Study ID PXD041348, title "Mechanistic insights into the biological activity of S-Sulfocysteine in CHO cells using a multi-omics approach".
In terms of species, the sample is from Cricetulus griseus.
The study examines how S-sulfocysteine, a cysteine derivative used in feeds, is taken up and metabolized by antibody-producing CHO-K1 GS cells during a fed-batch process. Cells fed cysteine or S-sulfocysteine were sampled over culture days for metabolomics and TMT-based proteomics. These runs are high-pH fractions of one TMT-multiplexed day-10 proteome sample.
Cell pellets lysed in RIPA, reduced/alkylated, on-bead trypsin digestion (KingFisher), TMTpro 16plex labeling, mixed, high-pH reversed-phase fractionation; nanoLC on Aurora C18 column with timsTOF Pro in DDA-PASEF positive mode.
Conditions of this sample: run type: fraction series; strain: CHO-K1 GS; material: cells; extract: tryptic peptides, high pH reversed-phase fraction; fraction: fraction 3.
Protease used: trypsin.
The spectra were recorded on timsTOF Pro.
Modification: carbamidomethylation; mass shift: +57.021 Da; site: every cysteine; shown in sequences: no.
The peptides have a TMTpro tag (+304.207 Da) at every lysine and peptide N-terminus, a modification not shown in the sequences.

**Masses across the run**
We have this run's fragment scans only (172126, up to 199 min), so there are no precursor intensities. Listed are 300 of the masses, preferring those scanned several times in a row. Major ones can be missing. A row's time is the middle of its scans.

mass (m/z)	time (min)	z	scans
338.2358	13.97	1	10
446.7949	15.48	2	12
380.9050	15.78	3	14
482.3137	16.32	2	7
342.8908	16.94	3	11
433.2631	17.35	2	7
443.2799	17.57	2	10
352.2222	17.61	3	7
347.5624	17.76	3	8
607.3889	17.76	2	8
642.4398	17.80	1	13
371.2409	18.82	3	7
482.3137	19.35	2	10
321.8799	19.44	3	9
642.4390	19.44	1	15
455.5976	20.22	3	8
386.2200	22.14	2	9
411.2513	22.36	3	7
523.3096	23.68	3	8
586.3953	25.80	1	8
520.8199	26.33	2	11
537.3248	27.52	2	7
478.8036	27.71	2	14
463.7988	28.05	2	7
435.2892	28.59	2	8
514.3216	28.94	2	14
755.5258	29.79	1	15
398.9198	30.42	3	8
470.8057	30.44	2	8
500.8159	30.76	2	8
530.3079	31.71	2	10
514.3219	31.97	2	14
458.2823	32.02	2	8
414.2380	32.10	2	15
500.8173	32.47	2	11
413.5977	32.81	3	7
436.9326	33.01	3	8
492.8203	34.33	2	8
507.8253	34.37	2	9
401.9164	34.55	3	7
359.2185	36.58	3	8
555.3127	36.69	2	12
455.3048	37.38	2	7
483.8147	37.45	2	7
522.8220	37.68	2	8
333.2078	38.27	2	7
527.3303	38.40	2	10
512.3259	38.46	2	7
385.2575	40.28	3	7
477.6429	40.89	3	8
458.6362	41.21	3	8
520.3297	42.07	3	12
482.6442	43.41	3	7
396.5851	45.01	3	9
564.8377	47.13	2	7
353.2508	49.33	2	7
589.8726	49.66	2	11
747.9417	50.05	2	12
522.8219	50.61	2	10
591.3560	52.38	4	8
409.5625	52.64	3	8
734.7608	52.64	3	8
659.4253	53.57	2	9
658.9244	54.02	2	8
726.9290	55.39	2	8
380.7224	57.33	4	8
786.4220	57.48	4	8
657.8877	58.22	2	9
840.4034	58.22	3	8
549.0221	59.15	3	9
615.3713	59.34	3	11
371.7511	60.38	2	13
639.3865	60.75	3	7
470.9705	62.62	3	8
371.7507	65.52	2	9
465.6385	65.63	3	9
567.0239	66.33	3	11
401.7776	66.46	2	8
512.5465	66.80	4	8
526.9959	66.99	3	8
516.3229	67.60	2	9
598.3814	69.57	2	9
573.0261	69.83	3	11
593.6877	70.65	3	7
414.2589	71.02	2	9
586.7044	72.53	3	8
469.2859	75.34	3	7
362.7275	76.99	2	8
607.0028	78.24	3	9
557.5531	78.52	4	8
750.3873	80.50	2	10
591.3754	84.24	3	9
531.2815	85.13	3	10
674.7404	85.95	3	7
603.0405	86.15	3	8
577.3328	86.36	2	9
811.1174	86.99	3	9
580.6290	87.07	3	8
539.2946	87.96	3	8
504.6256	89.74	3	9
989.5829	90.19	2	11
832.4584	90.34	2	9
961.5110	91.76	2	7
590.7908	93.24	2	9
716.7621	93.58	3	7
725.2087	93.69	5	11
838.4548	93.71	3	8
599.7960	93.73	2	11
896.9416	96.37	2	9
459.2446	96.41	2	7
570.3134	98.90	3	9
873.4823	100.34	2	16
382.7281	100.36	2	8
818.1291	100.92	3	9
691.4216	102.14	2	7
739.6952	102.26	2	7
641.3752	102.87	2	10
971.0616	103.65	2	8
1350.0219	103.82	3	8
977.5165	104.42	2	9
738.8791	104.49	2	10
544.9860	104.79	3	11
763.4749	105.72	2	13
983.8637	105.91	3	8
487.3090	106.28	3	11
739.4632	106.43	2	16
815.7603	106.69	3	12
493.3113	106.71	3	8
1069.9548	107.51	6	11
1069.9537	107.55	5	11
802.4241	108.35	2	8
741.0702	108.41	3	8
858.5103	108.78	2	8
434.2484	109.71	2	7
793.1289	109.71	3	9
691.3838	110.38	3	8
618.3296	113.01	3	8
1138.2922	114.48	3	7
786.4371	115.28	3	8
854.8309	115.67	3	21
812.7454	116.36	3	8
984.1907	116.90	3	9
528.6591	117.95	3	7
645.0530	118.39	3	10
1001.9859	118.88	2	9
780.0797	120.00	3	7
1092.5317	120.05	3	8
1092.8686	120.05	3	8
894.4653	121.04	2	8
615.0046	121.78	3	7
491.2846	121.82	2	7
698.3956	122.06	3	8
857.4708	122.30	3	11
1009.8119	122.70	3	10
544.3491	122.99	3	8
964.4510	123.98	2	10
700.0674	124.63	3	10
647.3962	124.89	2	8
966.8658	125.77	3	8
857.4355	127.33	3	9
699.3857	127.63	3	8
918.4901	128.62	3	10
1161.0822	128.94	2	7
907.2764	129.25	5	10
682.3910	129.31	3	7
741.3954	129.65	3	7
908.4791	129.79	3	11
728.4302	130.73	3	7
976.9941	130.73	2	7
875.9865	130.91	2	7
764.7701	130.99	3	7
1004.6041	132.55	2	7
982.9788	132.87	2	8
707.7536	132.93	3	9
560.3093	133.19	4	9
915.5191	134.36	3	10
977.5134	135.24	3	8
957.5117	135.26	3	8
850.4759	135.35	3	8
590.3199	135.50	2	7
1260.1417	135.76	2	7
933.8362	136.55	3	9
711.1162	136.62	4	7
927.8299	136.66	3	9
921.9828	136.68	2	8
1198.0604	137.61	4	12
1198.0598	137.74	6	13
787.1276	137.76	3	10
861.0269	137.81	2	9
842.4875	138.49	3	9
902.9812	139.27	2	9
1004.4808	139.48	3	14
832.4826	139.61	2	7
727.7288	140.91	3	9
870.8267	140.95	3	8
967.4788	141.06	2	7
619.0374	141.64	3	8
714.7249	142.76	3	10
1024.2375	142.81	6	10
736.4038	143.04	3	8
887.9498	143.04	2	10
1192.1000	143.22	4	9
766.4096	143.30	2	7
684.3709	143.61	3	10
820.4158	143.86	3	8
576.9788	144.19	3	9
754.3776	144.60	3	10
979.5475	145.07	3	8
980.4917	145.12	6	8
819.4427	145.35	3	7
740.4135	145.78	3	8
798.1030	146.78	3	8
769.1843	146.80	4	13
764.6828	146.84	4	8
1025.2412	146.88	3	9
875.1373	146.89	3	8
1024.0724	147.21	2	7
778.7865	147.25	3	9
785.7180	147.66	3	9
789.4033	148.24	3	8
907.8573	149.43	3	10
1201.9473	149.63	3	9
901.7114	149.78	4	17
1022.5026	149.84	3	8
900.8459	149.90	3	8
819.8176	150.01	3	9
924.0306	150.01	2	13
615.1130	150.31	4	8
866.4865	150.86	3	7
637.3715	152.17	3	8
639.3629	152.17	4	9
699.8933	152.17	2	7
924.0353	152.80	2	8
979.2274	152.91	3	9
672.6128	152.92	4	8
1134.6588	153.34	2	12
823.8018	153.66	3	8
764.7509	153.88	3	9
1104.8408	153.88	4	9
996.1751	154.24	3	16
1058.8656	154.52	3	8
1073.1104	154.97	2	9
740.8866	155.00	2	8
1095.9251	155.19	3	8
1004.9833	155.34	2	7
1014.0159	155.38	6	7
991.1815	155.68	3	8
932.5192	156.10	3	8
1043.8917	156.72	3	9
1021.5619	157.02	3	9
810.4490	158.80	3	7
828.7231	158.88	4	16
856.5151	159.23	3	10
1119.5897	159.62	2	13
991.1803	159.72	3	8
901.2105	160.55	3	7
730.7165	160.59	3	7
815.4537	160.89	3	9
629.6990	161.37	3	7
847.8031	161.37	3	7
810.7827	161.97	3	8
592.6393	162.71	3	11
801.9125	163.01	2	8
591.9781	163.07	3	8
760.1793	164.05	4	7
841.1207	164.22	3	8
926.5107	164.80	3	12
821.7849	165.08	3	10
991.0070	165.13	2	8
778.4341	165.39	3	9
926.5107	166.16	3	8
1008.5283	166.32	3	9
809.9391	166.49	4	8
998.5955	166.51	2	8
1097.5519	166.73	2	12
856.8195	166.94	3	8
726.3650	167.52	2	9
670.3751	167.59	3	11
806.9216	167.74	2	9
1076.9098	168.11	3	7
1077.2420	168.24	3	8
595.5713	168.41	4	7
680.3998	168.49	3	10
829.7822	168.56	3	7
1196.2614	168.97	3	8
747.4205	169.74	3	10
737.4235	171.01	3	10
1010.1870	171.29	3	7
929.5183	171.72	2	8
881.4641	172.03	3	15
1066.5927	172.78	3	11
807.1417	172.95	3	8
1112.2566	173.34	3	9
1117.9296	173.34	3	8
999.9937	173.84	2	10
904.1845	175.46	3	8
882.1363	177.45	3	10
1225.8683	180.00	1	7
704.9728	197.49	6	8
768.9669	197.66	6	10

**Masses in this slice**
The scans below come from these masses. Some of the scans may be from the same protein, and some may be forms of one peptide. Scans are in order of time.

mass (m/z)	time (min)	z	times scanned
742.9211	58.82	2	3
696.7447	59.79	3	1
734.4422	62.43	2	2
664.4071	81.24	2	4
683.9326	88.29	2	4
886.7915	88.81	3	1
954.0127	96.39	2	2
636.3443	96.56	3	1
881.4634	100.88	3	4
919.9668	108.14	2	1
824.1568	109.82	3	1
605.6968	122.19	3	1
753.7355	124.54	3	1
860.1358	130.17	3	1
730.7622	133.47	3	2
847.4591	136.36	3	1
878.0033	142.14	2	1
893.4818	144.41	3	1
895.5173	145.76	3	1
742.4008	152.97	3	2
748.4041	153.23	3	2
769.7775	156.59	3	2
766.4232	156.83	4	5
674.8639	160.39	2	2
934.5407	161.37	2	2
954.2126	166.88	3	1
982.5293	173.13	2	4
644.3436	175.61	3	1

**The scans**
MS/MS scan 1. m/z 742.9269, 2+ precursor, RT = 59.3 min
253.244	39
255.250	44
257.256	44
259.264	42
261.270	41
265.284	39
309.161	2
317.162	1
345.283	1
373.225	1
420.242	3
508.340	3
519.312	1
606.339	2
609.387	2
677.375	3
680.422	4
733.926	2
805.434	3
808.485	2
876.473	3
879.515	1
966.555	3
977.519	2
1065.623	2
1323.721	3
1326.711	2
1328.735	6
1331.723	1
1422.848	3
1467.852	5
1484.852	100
Best hit: DVSAQATGK
Assignment confidence: 0.90
Source protein: Alanine--tRNA ligase (Aars1, G3IG23)
Ions assigned: 1484.852 precursor+ | 680.422 y4+ | 805.434 b5+ | 966.555 y7+ | 420.242 b1+ | 876.473 b6+ | 508.340 y2+ | 677.375 b4+ | 609.387 y3+ | 808.485 y5+ | 606.339 b3+ | 977.519 b7+ | 1065.623 y8+ | 733.926 precursor-H2O++ | 879.515 y6+ | 519.312 b2+

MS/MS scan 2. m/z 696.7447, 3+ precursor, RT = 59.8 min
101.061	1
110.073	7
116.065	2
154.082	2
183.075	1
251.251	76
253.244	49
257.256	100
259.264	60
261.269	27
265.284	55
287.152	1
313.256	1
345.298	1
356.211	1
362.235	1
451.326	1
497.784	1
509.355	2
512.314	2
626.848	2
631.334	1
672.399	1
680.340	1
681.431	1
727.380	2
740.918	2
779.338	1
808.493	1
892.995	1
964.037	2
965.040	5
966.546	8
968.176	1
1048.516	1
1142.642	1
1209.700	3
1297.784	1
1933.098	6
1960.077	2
Relative to scan 1, the neutral mass is about 603.37 Da heavier. The peaks in common include that scan's y5+ and y7+. Moved by the same mass: that scan's b3+ to 1209.700 (b7+ here).
Best hit: GGGKDVSAQATGK
Assignment confidence: 0.90
Source protein: Alanine--tRNA ligase (Aars1, G3IG23)
Ions assigned: 966.546 y7+ | 1209.700 b7+ | 512.314 b5++ | 808.493 y5+ | 362.235 b1+ | 451.326 y1+

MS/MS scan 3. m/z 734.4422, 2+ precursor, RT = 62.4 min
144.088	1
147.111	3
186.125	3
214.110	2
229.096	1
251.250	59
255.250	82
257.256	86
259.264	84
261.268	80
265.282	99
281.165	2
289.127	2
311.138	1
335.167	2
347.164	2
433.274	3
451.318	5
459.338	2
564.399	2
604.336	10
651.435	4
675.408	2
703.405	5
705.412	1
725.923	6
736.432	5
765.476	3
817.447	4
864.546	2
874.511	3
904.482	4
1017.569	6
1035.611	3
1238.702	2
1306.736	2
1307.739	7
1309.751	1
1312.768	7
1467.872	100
Best hit: QQQQSLK
Assignment confidence: 0.30
Next best: other (0.70)
Source protein: Zinc finger protein 638 (Znf638, A0A8C2QM90), if the peptide is right
Ions assigned: 1467.872 precursor+ | 725.923 precursor-NH3++ | 1017.569 b6+ | 451.318 y1+ | 904.482 b5+ | 651.435 y3+ | 817.447 b4+ | 1035.611 y6+ | 433.274 b1+ | 564.399 y2+

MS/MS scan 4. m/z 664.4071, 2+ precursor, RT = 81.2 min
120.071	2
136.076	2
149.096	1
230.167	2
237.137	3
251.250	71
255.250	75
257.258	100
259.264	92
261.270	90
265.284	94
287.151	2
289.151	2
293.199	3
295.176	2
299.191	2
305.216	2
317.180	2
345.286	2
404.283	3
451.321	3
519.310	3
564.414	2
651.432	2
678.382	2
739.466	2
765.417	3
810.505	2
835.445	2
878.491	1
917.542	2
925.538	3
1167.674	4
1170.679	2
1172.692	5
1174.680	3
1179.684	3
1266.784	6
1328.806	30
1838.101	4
Best hit: VDASSLK
Assignment confidence: 0.90
Source protein: Decorin (H671_1g2241, A0A061IKY1)
Ions assigned: 451.321 y1+ | 404.283 b1+ | 519.310 b2+ | 651.432 y3+ | 305.216 tag ion

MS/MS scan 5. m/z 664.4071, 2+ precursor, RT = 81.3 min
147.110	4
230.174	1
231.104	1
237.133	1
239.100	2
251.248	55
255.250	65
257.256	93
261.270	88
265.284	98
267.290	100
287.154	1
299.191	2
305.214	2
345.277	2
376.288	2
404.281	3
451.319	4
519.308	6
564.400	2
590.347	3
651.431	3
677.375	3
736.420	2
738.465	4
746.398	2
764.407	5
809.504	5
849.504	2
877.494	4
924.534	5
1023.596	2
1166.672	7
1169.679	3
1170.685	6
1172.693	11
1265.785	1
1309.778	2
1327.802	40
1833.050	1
The same precursor as scan 4 and at about the same time. Recurring here: that scan's b1+, b2+, y1+ and y3+.
Best hit: VDASSLK
Assignment confidence: 0.90
Source protein: Decorin (H671_1g2241, A0A061IKY1)
Ions assigned: 1327.802 precursor+ | 519.308 b2+ | 809.504 y5+ | 924.534 y6+ | 764.407 b5+ | 451.319 y1+ | 738.465 y4+ | 877.494 b6+ | 404.281 b1+ | 677.375 b4+ | 651.431 y3+ | 590.347 b3+ | 564.400 y2+ | 305.214 tag ion | 376.288 a1+ | 746.398 b5-H2O+

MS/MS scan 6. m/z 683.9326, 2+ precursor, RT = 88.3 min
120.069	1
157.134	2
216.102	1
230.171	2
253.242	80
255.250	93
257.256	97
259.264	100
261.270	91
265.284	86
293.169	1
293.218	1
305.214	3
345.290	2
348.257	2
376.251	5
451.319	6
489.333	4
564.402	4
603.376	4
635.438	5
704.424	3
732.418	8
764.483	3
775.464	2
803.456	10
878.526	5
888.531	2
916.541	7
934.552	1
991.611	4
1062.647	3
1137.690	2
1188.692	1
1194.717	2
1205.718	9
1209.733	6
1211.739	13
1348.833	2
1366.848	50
Best hit: ALNEALK
Assignment confidence: 0.90
Source protein: Alanine--tRNA ligase (Aars1, G3IG23)
Ions assigned: 1366.848 precursor+ | 803.456 b5+ | 732.418 b4+ | 916.541 b6+ | 451.319 y1+ | 635.438 y3+ | 878.526 y5+ | 376.251 b1+ | 564.402 y2+ | 603.376 b3+ | 991.611 y6+ | 489.333 b2+ | 764.483 y4+ | 704.424 a4+ | 305.214 tag ion | 348.257 a1+ | 775.464 a5+

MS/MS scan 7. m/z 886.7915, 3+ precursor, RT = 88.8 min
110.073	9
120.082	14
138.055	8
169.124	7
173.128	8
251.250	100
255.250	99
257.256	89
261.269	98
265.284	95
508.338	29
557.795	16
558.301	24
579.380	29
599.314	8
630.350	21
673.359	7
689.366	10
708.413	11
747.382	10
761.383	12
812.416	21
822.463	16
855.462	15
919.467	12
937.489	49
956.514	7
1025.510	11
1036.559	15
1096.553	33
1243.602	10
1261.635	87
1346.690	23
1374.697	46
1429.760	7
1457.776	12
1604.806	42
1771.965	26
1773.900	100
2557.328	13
Best hit: THSPQTSAM(+15.99)LFTVDNEAGK
Assignment confidence: 0.99
Source protein: Alanine--tRNA ligase (Aars1, G3IG23)
Ions assigned: 1261.635 b9+ | 937.489 y6+ | 1374.697 b10+ | 1604.806 b12-H2O+ | 1096.553 b8-H2O+ | 579.380 y3+ | 508.338 y2+ | 630.350 b3+ | 557.795 b8++ | 822.463 y5+ | 855.462 b5+ | 1036.559 y7+ | 120.082 immonium F | 761.383 b11++ | 1457.776 b11-CH4SO+ | 919.467 y6-H2O+ | 708.413 y4+ | 1243.602 b9-H2O+ | 110.073 immonium H | 956.514 b6+

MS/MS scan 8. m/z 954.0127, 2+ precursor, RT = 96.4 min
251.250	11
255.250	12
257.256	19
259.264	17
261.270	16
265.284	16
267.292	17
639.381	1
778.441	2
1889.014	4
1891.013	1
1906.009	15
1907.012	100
Best hit: SSGIESGAFQGMK
Assignment confidence: 0.60
Next best: other (0.40)
Source protein: Decorin (H671_1g2241, A0A061IKY1), if the peptide is right
Ions assigned: 1907.012 precursor+ | 778.441 b5+ | 639.381 y3+

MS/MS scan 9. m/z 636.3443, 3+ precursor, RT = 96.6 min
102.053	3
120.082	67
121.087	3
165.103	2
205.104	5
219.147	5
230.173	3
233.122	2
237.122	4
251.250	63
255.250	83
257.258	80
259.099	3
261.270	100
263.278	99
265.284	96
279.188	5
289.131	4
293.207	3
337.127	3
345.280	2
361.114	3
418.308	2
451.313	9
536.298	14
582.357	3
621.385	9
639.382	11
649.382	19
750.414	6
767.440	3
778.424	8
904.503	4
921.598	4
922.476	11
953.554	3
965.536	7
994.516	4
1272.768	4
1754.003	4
Best hit: SSGIESGAFQGMK
Assignment confidence: 0.99
Source protein: Decorin (H671_1g2241, A0A061IKY1)
Ions assigned: 120.082 immonium F | 649.382 b4+ | 536.298 b3+ | 639.382 y3+ | 922.476 b7+ | 621.385 a4+ | 451.313 y1+ | 778.424 b5+ | 750.414 y4-NH3+ | 767.440 y4+ | 121.087 immonium F M+1 | 582.357 y2+

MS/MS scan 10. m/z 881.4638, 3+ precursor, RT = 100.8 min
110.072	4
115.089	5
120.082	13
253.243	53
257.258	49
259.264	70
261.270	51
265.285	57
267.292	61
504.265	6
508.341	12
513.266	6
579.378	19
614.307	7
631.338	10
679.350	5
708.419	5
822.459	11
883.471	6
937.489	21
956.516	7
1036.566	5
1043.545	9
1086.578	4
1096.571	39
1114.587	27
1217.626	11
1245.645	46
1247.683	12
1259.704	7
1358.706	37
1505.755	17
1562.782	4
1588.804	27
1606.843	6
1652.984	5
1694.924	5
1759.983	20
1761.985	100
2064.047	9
Against scan 7, this peptide measures about 15.98 Da lighter. Shared peaks include that scan's b6+, y2+, y3+, y4+, y5+, y6+ and y7+. Shifted by that mass: that scan's b9+ to 1245.645, b10+ to 1358.706.
Best hit: THSPQTSAMLFTVDNEAGK
Assignment confidence: 0.99
Source protein: Alanine--tRNA ligase (Aars1, G3IG23)
Ions assigned: 1245.645 b9+ | 1096.571 b8-H2O+ | 1358.706 b10+ | 1114.587 b8+ | 1588.804 b12-H2O+ | 937.489 y6+ | 579.378 y3+ | 1505.755 b11+ | 120.082 immonium F | 508.341 y2+ | 1217.626 a9+ | 822.459 y5+ | 1043.545 b7+ | 614.307 b9-H2O++ | 956.516 b6+ | 1606.843 b12+ | 513.266 b7-H2O++ | 1036.566 y7+ | 708.419 y4+ | 110.072 immonium H

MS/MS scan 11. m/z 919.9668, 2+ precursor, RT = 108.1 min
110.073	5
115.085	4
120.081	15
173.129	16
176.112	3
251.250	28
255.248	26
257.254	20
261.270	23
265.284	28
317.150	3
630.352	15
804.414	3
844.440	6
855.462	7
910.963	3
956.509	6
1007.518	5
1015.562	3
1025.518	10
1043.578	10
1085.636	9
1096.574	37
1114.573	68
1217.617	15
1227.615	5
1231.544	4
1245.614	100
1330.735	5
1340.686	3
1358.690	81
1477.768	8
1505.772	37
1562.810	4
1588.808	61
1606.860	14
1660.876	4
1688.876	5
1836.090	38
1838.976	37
Relative to scan 10, this peptide measures about 803.45 Da lighter. The peaks in common include that scan's b6+, b8+, b10+ and b11+.
Best hit: THSPQTSAMLFTVD
Assignment confidence: 0.99
Source protein: Alanine--tRNA ligase (Aars1, G3IG23)
Ions assigned: 1245.614 b9+ | 1358.690 b10+ | 1114.573 b8+ | 1588.808 b12-H2O+ | 1096.574 b8-H2O+ | 1505.772 b11+ | 630.352 b3+ | 1217.617 a9+ | 120.081 immonium F | 1025.518 b7-H2O+ | 1477.768 a11+ | 855.462 b5+ | 844.440 b13-H2O++ | 956.509 b6+ | 1227.615 b9-H2O+ | 1688.876 b13-NH3+ | 110.073 immonium H | 910.963 precursor-H2O++ | 1340.686 b10-H2O+

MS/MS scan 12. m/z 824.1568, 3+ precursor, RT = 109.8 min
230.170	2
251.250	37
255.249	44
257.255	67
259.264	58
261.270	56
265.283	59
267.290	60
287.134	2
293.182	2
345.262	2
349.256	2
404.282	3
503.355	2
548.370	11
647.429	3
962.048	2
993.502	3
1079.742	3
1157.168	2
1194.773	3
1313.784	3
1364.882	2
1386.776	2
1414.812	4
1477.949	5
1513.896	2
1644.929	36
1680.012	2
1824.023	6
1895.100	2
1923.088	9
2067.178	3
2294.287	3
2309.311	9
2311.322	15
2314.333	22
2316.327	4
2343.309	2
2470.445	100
Best hit: VVQCSDLGLDKVPK
Assignment confidence: 0.90
Source protein: Decorin (H671_1g2241, A0A061IKY1)
Ions assigned: 2470.445 precursor+ | 548.370 y2+ | 1923.088 b12+ | 1824.023 b11+ | 1477.949 y8+ | 993.502 b6+ | 1079.742 y4+ | 2067.178 y13+ | 404.282 b1+ | 1194.773 y5+ | 1895.100 a12+ | 1680.012 y10+ | 503.355 b2+ | 1364.882 y7+ | 962.048 b12++

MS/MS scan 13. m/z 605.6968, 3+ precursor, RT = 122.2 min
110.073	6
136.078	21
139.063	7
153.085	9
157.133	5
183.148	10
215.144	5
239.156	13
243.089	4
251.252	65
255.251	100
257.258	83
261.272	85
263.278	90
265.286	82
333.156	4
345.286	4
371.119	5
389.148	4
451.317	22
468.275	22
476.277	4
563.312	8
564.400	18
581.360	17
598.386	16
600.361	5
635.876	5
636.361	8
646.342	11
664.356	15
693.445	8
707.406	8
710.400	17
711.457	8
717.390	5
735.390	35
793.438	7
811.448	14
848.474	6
Best hit: YIETTPLEIK
Assignment confidence: 0.99
Source protein: Zinc finger protein 638 (Znf638, A0A8C2QM90)
Ions assigned: 468.275 b1+ | 451.317 y1+ | 564.400 y2+ | 710.400 b3+ | 581.360 b2+ | 811.448 b4+ | 693.445 y3+ | 793.438 b4-H2O+

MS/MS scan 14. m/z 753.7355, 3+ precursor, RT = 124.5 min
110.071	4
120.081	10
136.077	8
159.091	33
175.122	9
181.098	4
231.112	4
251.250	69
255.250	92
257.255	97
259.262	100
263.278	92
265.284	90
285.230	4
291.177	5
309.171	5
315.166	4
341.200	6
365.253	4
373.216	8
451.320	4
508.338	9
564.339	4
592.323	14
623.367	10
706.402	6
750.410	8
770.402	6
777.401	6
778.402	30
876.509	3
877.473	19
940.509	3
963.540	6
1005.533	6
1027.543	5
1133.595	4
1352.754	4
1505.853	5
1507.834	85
Best hit: ASEWVQQVSGLM(+15.99)DGK
Assignment confidence: 0.99
Source protein: Alanine--tRNA ligase (Aars1, G3IG23)
Ions assigned: 159.091 immonium W | 778.402 b4+ | 877.473 b5+ | 592.323 b3+ | 623.367 y3+ | 508.338 y2+ | 750.410 a4+ | 770.402 y4+ | 1005.533 b6+ | 706.402 y4-CH4SO+ | 963.540 y7-CH4SO+ | 1027.543 y7+ | 451.320 y1+ | 1133.595 b7+ | 876.509 y6-CH4SO+ | 940.509 y6+

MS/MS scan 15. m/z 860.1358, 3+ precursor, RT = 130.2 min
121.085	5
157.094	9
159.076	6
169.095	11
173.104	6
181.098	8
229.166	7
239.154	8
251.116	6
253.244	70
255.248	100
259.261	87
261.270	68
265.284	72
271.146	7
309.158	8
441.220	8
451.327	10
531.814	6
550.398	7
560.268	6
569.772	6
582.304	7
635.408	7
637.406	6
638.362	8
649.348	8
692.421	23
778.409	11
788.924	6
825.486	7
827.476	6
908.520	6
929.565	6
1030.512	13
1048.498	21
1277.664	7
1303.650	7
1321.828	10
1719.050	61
Best hit: EQSEPFPALPTLGSQGPSK
Assignment confidence: 0.90
Source protein: Microtubule crosslinking factor 2 (A0A8C2LPY2)
Ions assigned: 692.421 y4+ | 451.327 y1+ | 649.348 b3+ | 638.362 y10++ | 635.408 y3+

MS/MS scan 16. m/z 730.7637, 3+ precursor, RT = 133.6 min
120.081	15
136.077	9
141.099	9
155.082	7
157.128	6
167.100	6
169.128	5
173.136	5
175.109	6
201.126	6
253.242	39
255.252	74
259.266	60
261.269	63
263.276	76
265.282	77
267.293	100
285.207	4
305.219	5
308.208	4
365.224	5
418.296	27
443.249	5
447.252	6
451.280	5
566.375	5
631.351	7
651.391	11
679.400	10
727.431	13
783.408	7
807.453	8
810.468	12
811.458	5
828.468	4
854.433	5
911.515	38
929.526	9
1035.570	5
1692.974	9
Best hit: LPPDTTLLDLQNNK
Assignment confidence: 0.90
Source protein: Decorin (H671_1g2241, A0A061IKY1)
Ions assigned: 911.515 b6-H2O+ | 418.296 b1+ | 727.431 b4+ | 810.468 b5-H2O+ | 679.400 y3+ | 929.526 b6+ | 807.453 y4+ | 1035.570 y6+ | 828.468 b5+

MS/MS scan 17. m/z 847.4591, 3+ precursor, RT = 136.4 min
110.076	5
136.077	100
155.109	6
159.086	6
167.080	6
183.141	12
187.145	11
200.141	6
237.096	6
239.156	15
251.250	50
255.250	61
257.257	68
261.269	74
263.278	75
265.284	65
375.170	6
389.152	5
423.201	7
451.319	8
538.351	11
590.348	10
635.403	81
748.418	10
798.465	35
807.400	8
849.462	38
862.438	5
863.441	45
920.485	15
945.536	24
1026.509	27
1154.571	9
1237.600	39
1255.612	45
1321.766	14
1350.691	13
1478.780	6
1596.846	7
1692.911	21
Best hit: GIDASDYQTIQVFYPSK
Assignment confidence: 0.99
Source protein: a variant or close relative of Prolyl endopeptidase (Prep, A0A9J7FDP9)
Ions assigned: 136.077 immonium Y | 635.403 y3+ | 1255.612 b9+ | 863.441 b6+ | 1237.600 b9-H2O+ | 798.465 y4+ | 1026.509 b7+ | 945.536 y5+ | 1350.691 b10-H2O+ | 538.351 y2+ | 590.348 b3+ | 748.418 b5+ | 1154.571 b8+ | 451.319 y1+

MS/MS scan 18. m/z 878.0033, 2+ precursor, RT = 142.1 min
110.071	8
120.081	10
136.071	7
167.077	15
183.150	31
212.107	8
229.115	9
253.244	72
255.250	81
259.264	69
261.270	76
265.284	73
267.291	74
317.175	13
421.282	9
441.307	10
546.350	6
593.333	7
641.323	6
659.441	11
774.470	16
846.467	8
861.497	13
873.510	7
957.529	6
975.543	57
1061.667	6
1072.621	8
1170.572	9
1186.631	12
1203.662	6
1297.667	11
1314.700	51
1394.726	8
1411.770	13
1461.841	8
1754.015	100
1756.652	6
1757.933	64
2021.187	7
Best hit: QLIDSNPNQPLVI
Assignment confidence: 0.99
Source protein: Alanine--tRNA ligase (Aars1, G3IG23)
Ions assigned: 975.543 b6+ | 1314.700 b9+ | 774.470 b4+ | 861.497 b5+ | 1411.770 b10+ | 1186.631 b8+ | 659.441 b3+ | 1297.667 b9-NH3+ | 441.307 y4+ | 1394.726 b10-NH3+ | 546.350 b2+ | 957.529 b6-H2O+

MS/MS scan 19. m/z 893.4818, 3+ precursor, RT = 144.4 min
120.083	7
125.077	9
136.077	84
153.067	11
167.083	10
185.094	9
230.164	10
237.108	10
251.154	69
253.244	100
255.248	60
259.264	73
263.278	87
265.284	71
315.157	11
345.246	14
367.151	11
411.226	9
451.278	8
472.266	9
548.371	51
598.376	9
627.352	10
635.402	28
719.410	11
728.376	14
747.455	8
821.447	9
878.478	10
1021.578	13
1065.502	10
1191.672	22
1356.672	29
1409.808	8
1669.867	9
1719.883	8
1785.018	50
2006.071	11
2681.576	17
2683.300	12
Best hit: QYPQSIGDYVLTCTLSPK
Assignment confidence: 0.90
Source protein: Zinc finger protein 638 (Znf638, A0A8C2QM90)
Ions assigned: 136.077 immonium Y | 548.371 y2+ | 1356.672 b9+ | 635.402 y3+ | 1669.867 b12+ | 821.447 b4+

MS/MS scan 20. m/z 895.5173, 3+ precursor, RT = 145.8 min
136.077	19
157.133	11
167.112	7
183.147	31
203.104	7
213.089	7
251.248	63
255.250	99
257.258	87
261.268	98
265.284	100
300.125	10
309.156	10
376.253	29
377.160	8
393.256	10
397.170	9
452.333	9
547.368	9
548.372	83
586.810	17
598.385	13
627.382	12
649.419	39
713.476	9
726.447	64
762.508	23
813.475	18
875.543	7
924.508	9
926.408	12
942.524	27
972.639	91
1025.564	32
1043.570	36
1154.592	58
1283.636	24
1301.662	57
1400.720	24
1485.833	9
Best hit: APPGVSETEEVALQPLLTPK
Assignment confidence: 0.99
Source protein: Palmitoyltransferase (Zdhhc5, G3HRH7)
Ions assigned: 972.639 y6+ | 548.372 y2+ | 726.447 b5+ | 1154.592 b9-H2O+ | 1301.662 b10+ | 649.419 y3+ | 1043.570 b8+ | 1025.564 b8-H2O+ | 376.253 b1+ | 942.524 b7+ | 1283.636 b10-H2O+ | 1400.720 b11+ | 762.508 y4+ | 813.475 b6+ | 598.385 y8-H2O++ | 627.382 b4+ | 924.508 b7-H2O+

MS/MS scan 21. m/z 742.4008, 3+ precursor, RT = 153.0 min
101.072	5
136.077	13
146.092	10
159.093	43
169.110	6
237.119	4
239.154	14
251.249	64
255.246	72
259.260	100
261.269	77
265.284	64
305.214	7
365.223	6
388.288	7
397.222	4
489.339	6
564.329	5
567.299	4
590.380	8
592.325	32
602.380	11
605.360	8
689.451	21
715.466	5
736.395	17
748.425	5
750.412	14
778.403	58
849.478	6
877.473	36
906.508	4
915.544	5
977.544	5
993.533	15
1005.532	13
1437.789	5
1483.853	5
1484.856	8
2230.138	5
Compared with scan 14, the neutral mass is about 34.00 Da lighter. Shared peaks include scan 14's b3+, b4+, b5+ and b6+. Shifted by that mass: scan 14's y4+ to 736.395, y6+ to 906.508, y7+ to 993.533.
Best hit: ASEWVQQVSGLMD(-18.01)GK
Assignment confidence: 0.85
Next best: other (0.15)
Source protein: Alanine--tRNA ligase (Aars1, G3IG23)
Ions assigned: 778.403 b4+ | 159.093 immonium W | 877.473 b5+ | 592.325 b3+ | 736.395 y4+ | 993.533 y7+ | 750.412 a4+ | 1005.532 b6+ | 605.360 y3+ | 305.214 tag ion | 849.478 y5+ | 564.329 a3+ | 101.072 immonium Q | 906.508 y6+

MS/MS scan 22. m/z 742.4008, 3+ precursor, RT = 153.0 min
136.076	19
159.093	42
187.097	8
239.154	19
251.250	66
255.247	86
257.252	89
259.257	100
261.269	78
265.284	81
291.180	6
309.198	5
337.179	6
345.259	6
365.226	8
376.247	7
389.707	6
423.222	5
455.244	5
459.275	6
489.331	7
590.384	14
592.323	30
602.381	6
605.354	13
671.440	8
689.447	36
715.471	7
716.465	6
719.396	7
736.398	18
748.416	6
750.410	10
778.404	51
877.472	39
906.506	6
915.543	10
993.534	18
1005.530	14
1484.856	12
Same precursor as scan 21 and at about the same time. The peaks in common include that scan's b3+, b4+, b5+, b6+, y3+, y4+, y6+ and y7+.
Best hit: ASEWVQQVSGLMD(-18.01)GK
Assignment confidence: 0.85
Next best: other (0.15)
Source protein: Alanine--tRNA ligase (Aars1, G3IG23)
Ions assigned: 778.404 b4+ | 159.093 immonium W | 877.472 b5+ | 592.323 b3+ | 736.398 y4+ | 993.534 y7+ | 1005.530 b6+ | 605.354 y3+ | 750.410 a4+ | 376.247 b1+ | 906.506 y6+

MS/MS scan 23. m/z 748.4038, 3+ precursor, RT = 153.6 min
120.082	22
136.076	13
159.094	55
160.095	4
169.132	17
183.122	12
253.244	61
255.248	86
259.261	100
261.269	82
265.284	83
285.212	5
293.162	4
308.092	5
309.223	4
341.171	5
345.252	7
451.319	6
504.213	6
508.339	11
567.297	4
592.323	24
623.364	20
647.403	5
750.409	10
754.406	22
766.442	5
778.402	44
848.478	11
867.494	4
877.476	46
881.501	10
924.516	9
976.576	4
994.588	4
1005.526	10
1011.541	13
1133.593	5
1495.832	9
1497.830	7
Against scan 14, this peptide measures about 16.00 Da lighter. Recurring here: scan 14's b3+, b4+, b5+, b6+, b7+, y1+, y2+ and y3+. Moved by the same mass: scan 14's y4+ to 754.406, y6+ to 924.516, y7+ to 1011.541.
Best hit: ASEWVQQVSGLMDGK
Assignment confidence: 0.99
Source protein: Alanine--tRNA ligase (Aars1, G3IG23)
Ions assigned: 159.094 immonium W | 877.476 b5+ | 778.402 b4+ | 592.323 b3+ | 754.406 y4+ | 623.364 y3+ | 1011.541 y7+ | 508.339 y2+ | 750.409 a4+ | 1005.526 b6+ | 924.516 y6+ | 451.319 y1+ | 1133.593 b7+ | 867.494 y5+

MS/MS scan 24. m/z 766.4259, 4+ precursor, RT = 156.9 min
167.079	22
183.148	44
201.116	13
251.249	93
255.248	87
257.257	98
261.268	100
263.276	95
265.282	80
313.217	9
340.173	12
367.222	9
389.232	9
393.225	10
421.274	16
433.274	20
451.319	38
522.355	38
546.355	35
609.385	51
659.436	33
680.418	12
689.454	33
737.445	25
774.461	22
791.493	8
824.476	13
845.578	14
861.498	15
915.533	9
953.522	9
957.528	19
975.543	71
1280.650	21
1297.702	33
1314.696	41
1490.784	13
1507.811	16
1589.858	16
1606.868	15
Relative to scan 18, the neutral mass is about 1307.68 Da heavier. Recurring here: scan 18's b2+, b3+, b4+, b5+, b6+ and b9+.
Best hit: QLIDSNPNQPLVILEMESGASAK
Assignment confidence: 0.99
Source protein: Alanine--tRNA ligase (Aars1, G3IG23)
Ions assigned: 975.543 b6+ | 609.385 y3+ | 1314.696 b9+ | 522.355 y2+ | 451.319 y1+ | 546.355 b2+ | 659.436 b3+ | 737.445 y5+ | 774.461 b4+ | 433.274 b1+ | 957.528 b6-H2O+ | 1507.811 b11-NH3+ | 861.498 b5+ | 1606.868 b12-NH3+ | 824.476 y6+ | 680.418 y4+ | 953.522 y7+

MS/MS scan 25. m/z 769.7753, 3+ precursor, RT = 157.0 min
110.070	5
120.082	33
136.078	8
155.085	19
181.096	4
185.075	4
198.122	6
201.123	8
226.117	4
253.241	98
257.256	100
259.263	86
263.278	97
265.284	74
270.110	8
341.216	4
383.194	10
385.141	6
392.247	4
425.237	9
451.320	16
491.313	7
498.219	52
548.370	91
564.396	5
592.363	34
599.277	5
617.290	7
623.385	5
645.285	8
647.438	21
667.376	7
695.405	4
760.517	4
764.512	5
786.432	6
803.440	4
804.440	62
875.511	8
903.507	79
Best hit: SVTPDVPGDLDFLVPK
Assignment confidence: 0.99
Source protein: Zinc finger protein 638 (Znf638, A0A8C2QM90)
Ions assigned: 548.370 y2+ | 903.507 b6+ | 804.440 b5+ | 498.219 internal-PGDLD | 592.363 b3+ | 120.082 immonium F | 647.438 y3+ | 451.320 y1+ | 383.194 internal-PGDL | 875.511 a6+ | 270.110 internal-PGD | 645.285 internal-PGDLDF | 491.313 b2+ | 786.432 b5-H2O+ | 760.517 y4+ | 392.247 b1+

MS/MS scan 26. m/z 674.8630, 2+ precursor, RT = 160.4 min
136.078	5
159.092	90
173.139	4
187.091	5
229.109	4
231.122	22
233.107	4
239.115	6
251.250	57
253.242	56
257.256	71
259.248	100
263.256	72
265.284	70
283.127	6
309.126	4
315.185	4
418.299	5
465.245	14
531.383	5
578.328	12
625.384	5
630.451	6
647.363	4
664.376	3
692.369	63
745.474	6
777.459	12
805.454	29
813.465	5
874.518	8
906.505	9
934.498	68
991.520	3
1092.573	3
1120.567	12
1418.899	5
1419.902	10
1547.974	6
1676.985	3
Best hit: CLNIEWIP
Assignment confidence: 0.99
Source protein: Prolyl endopeptidase (Prep, A0A9J7FDP9)
Ions assigned: 159.092 immonium W | 934.498 b5+ | 692.369 b3+ | 805.454 b4+ | 465.245 b1+ | 1120.567 b6+ | 578.328 b2+ | 777.459 a4+ | 906.505 a5+ | 664.376 a3+

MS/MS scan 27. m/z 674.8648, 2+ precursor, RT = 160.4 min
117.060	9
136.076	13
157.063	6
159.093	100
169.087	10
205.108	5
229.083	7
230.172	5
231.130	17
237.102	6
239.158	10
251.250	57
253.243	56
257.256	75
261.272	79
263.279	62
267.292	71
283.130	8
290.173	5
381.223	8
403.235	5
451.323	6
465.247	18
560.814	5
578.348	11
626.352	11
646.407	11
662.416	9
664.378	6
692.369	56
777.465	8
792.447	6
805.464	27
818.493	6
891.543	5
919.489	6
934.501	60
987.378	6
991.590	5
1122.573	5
Same precursor as scan 26 and at about the same time. Recurring here: scan 26's b1+, b3+, b4+ and b5+.
Best hit: CLNIEWIP
Assignment confidence: 0.95
Source protein: Prolyl endopeptidase (Prep, A0A9J7FDP9)
Ions assigned: 159.093 immonium W | 934.501 b5+ | 692.369 b3+ | 805.464 b4+ | 465.247 b1+ | 777.465 a4+ | 664.378 a3+

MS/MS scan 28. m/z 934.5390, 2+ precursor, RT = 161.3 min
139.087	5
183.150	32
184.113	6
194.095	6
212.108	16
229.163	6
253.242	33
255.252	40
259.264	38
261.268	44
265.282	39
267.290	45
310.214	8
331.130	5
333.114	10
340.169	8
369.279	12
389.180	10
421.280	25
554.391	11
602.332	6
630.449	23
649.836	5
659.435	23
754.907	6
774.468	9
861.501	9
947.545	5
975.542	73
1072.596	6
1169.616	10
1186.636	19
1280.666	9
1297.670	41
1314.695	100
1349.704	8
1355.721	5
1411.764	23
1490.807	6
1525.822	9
Compared with scan 18, the neutral mass is about 113.07 Da heavier. The peaks in common include scan 18's b3+, b4+, b5+, b6+, b8+ and b9+. Shifted by that mass: scan 18's y4+ to 554.391 (y5+ here).
Best hit: QLIDSNPNQPLVIL
Assignment confidence: 0.99
Source protein: Alanine--tRNA ligase (Aars1, G3IG23)
Ions assigned: 1314.695 b9+ | 975.542 b6+ | 1297.670 b9-NH3+ | 659.435 b3+ | 1186.636 b8+ | 554.391 y5+ | 1169.616 b8-NH3+ | 861.501 b5+ | 774.468 b4+ | 310.214 internal-PLV | 1072.596 b7+ | 947.545 a6+

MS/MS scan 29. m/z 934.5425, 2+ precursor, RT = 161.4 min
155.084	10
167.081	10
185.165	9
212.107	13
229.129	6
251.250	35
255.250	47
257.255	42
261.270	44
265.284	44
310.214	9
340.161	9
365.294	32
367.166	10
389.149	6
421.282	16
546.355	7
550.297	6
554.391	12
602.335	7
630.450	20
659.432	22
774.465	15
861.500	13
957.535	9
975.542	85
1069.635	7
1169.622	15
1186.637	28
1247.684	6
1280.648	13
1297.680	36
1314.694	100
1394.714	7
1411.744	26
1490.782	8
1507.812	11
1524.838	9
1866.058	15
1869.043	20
Same precursor as scan 28 and at about the same time. Shared peaks include scan 28's b3+, b4+, b5+, b6+, b8+, b9+ and y5+.
Best hit: QLIDSNPNQPLVIL
Assignment confidence: 0.99
Source protein: Alanine--tRNA ligase (Aars1, G3IG23)
Ions assigned: 1314.694 b9+ | 975.542 b6+ | 1297.680 b9-NH3+ | 1186.637 b8+ | 1411.744 b10+ | 659.432 b3+ | 1169.622 b8-NH3+ | 774.465 b4+ | 861.500 b5+ | 554.391 y5+ | 1507.812 b11-NH3+ | 340.161 internal-PNQ | 1524.838 b11+ | 957.535 b6-H2O+ | 310.214 internal-PLV | 546.355 b2+ | 1394.714 b10-NH3+ | 550.297 internal-PNQPL

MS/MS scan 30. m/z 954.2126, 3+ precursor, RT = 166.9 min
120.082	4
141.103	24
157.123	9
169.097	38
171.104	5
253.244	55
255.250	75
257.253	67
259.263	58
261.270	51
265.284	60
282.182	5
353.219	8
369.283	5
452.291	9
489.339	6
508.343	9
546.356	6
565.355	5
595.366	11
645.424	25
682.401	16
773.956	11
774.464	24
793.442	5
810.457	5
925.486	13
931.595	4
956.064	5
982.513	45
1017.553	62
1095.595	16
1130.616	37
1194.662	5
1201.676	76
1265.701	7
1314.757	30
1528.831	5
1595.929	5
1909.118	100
Best hit: ALGVEQDLALPAIAVIGDQSSGK
Assignment confidence: 0.99
Source protein: Interferon-induced GTP-binding protein Mx2 (I79_009290, G3HFD4)
Ions assigned: 1201.676 b9+ | 1017.553 b7+ | 982.513 y7+ | 169.097 internal-PA | 1130.616 b8+ | 1314.757 b10+ | 645.424 b4+ | 774.464 b5+ | 141.103 internal-PA-CO | 1095.595 y8+ | 682.401 y4+ | 925.486 y6+ | 595.366 y3+ | 508.343 y2+ | 353.219 internal-ALPA | 1265.701 y10+ | 546.356 b3+ | 489.339 b2+ | 810.457 y5+ | 1194.662 y9+ | 1595.929 b13+ | 282.182 internal-ALP | 793.442 y5-NH3+

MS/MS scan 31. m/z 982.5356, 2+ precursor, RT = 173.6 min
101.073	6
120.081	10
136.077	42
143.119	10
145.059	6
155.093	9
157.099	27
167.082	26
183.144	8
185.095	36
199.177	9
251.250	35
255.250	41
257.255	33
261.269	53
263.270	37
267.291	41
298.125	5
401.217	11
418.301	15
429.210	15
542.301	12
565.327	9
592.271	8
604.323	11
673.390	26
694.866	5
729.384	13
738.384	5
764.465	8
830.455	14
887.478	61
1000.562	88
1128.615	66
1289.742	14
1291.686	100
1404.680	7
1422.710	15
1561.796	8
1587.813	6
Best hit: LPEADGIQYPSMLLL
Assignment confidence: 0.80
Next best: other (0.20)
Source protein: Prolyl endopeptidase (Prep, A0A9J7FDP9), if the peptide is right
Ions assigned: 1291.686 b9+ | 1000.562 b7+ | 1128.615 b8+ | 887.478 b6+ | 136.077 immonium Y | 673.390 y6+ | 418.301 b1+ | 830.455 b5+ | 542.301 internal-PSMLL

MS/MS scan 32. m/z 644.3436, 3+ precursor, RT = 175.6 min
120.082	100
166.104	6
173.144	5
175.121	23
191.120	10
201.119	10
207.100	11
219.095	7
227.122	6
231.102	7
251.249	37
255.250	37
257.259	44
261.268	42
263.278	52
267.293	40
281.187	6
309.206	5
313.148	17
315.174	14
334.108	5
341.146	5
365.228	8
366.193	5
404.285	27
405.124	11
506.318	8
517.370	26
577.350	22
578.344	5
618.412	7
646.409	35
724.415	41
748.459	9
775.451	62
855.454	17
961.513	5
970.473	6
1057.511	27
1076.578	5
Best hit: VIEEVSDMFAFIAR
Assignment confidence: 0.99
Source protein: Prolyl endopeptidase (Prep, A0A9J7FDP9)
Ions assigned: 120.082 immonium F | 775.451 b4+ | 724.415 y6+ | 646.409 b3+ | 1057.511 y9+ | 404.285 b1+ | 517.370 b2+ | 175.121 y1+ | 577.350 y5+ | 855.454 y7+ | 506.318 y4+ | 618.412 a3+ | 970.473 y8+ | 334.108 internal-SDM | 1076.578 b7+

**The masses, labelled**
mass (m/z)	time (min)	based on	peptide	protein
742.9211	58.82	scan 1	DVSAQATGK	Aars1
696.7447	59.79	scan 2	GGGKDVSAQATGK	Aars1
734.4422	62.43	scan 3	QQQQSLK (only a guess)	Znf638, if the peptide is right
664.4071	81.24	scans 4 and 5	VDASSLK	Decorin (A0A061IKY1)
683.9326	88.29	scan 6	ALNEALK	Aars1
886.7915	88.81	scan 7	THSPQTSAM(+15.99)LFTVDNEAGK	Aars1
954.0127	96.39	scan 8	SSGIESGAFQGMK (uncertain)	Decorin (A0A061IKY1), if the peptide is right
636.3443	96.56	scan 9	SSGIESGAFQGMK	Decorin (A0A061IKY1)
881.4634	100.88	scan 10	THSPQTSAMLFTVDNEAGK	Aars1
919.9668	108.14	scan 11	THSPQTSAMLFTVD	Aars1
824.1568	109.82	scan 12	VVQCSDLGLDKVPK	Decorin (A0A061IKY1)
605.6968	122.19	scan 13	YIETTPLEIK	Znf638
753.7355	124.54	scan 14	ASEWVQQVSGLM(+15.99)DGK	Aars1
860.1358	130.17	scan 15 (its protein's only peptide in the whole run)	EQSEPFPALPTLGSQGPSK	Microtubule crosslinking factor 2 (A0A8C2LPY2) (rests on one peptide)
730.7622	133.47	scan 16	LPPDTTLLDLQNNK	Decorin (A0A061IKY1)
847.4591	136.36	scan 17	GIDASDYQTIQVFYPSK	a variant or close relative of Prep
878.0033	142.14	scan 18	QLIDSNPNQPLVI	Aars1
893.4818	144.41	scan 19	QYPQSIGDYVLTCTLSPK	Znf638
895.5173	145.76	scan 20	APPGVSETEEVALQPLLTPK	Zdhhc5
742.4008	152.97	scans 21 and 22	ASEWVQQVSGLMD(-18.01)GK	Aars1
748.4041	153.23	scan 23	ASEWVQQVSGLMDGK	Aars1
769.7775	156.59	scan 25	SVTPDVPGDLDFLVPK	Znf638
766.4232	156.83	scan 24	QLIDSNPNQPLVILEMESGASAK	Aars1
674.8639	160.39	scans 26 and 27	CLNIEWIP	Prep
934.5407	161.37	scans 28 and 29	QLIDSNPNQPLVIL	Aars1
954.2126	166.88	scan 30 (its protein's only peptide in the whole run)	ALGVEQDLALPAIAVIGDQSSGK	Interferon-induced GTP-binding protein Mx2 (G3HFD4) (rests on one peptide)
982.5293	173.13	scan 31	LPEADGIQYPSMLLL (uncertain)	Prep, if the peptide is right
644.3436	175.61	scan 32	VIEEVSDMFAFIAR	Prep

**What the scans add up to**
- Scans 1, 2, 6, 7, 10, 11, 14, 18, 21, 22, 23, 24, 28 and 29: 9 peptides of Alanine--tRNA ligase (Aars1, G3IG23). These scans cover residues 847-876, 880-898 and 916-943 of its 968 residues.
- Scans 4, 5, 9, 12 and 16: 4 peptides of Decorin (H671_1g2241, A0A061IKY1). These scans cover residues 107-120, 122-135, 231-243 and 279-285 of its 772 residues. Scan 8 may belong here too.
- Scans 13, 19 and 25: 3 peptides of Zinc finger protein 638 (Znf638, A0A8C2QM90). These scans cover residues 723-732, 1028-1045 and 1862-1877 of its 1930 residues. Scan 3 may belong here too.
- Scans 17, 26, 27 and 32: 3 peptides of Prolyl endopeptidase (Prep, A0A9J7FDP9) or of its close relatives. Scan 31 may belong here too.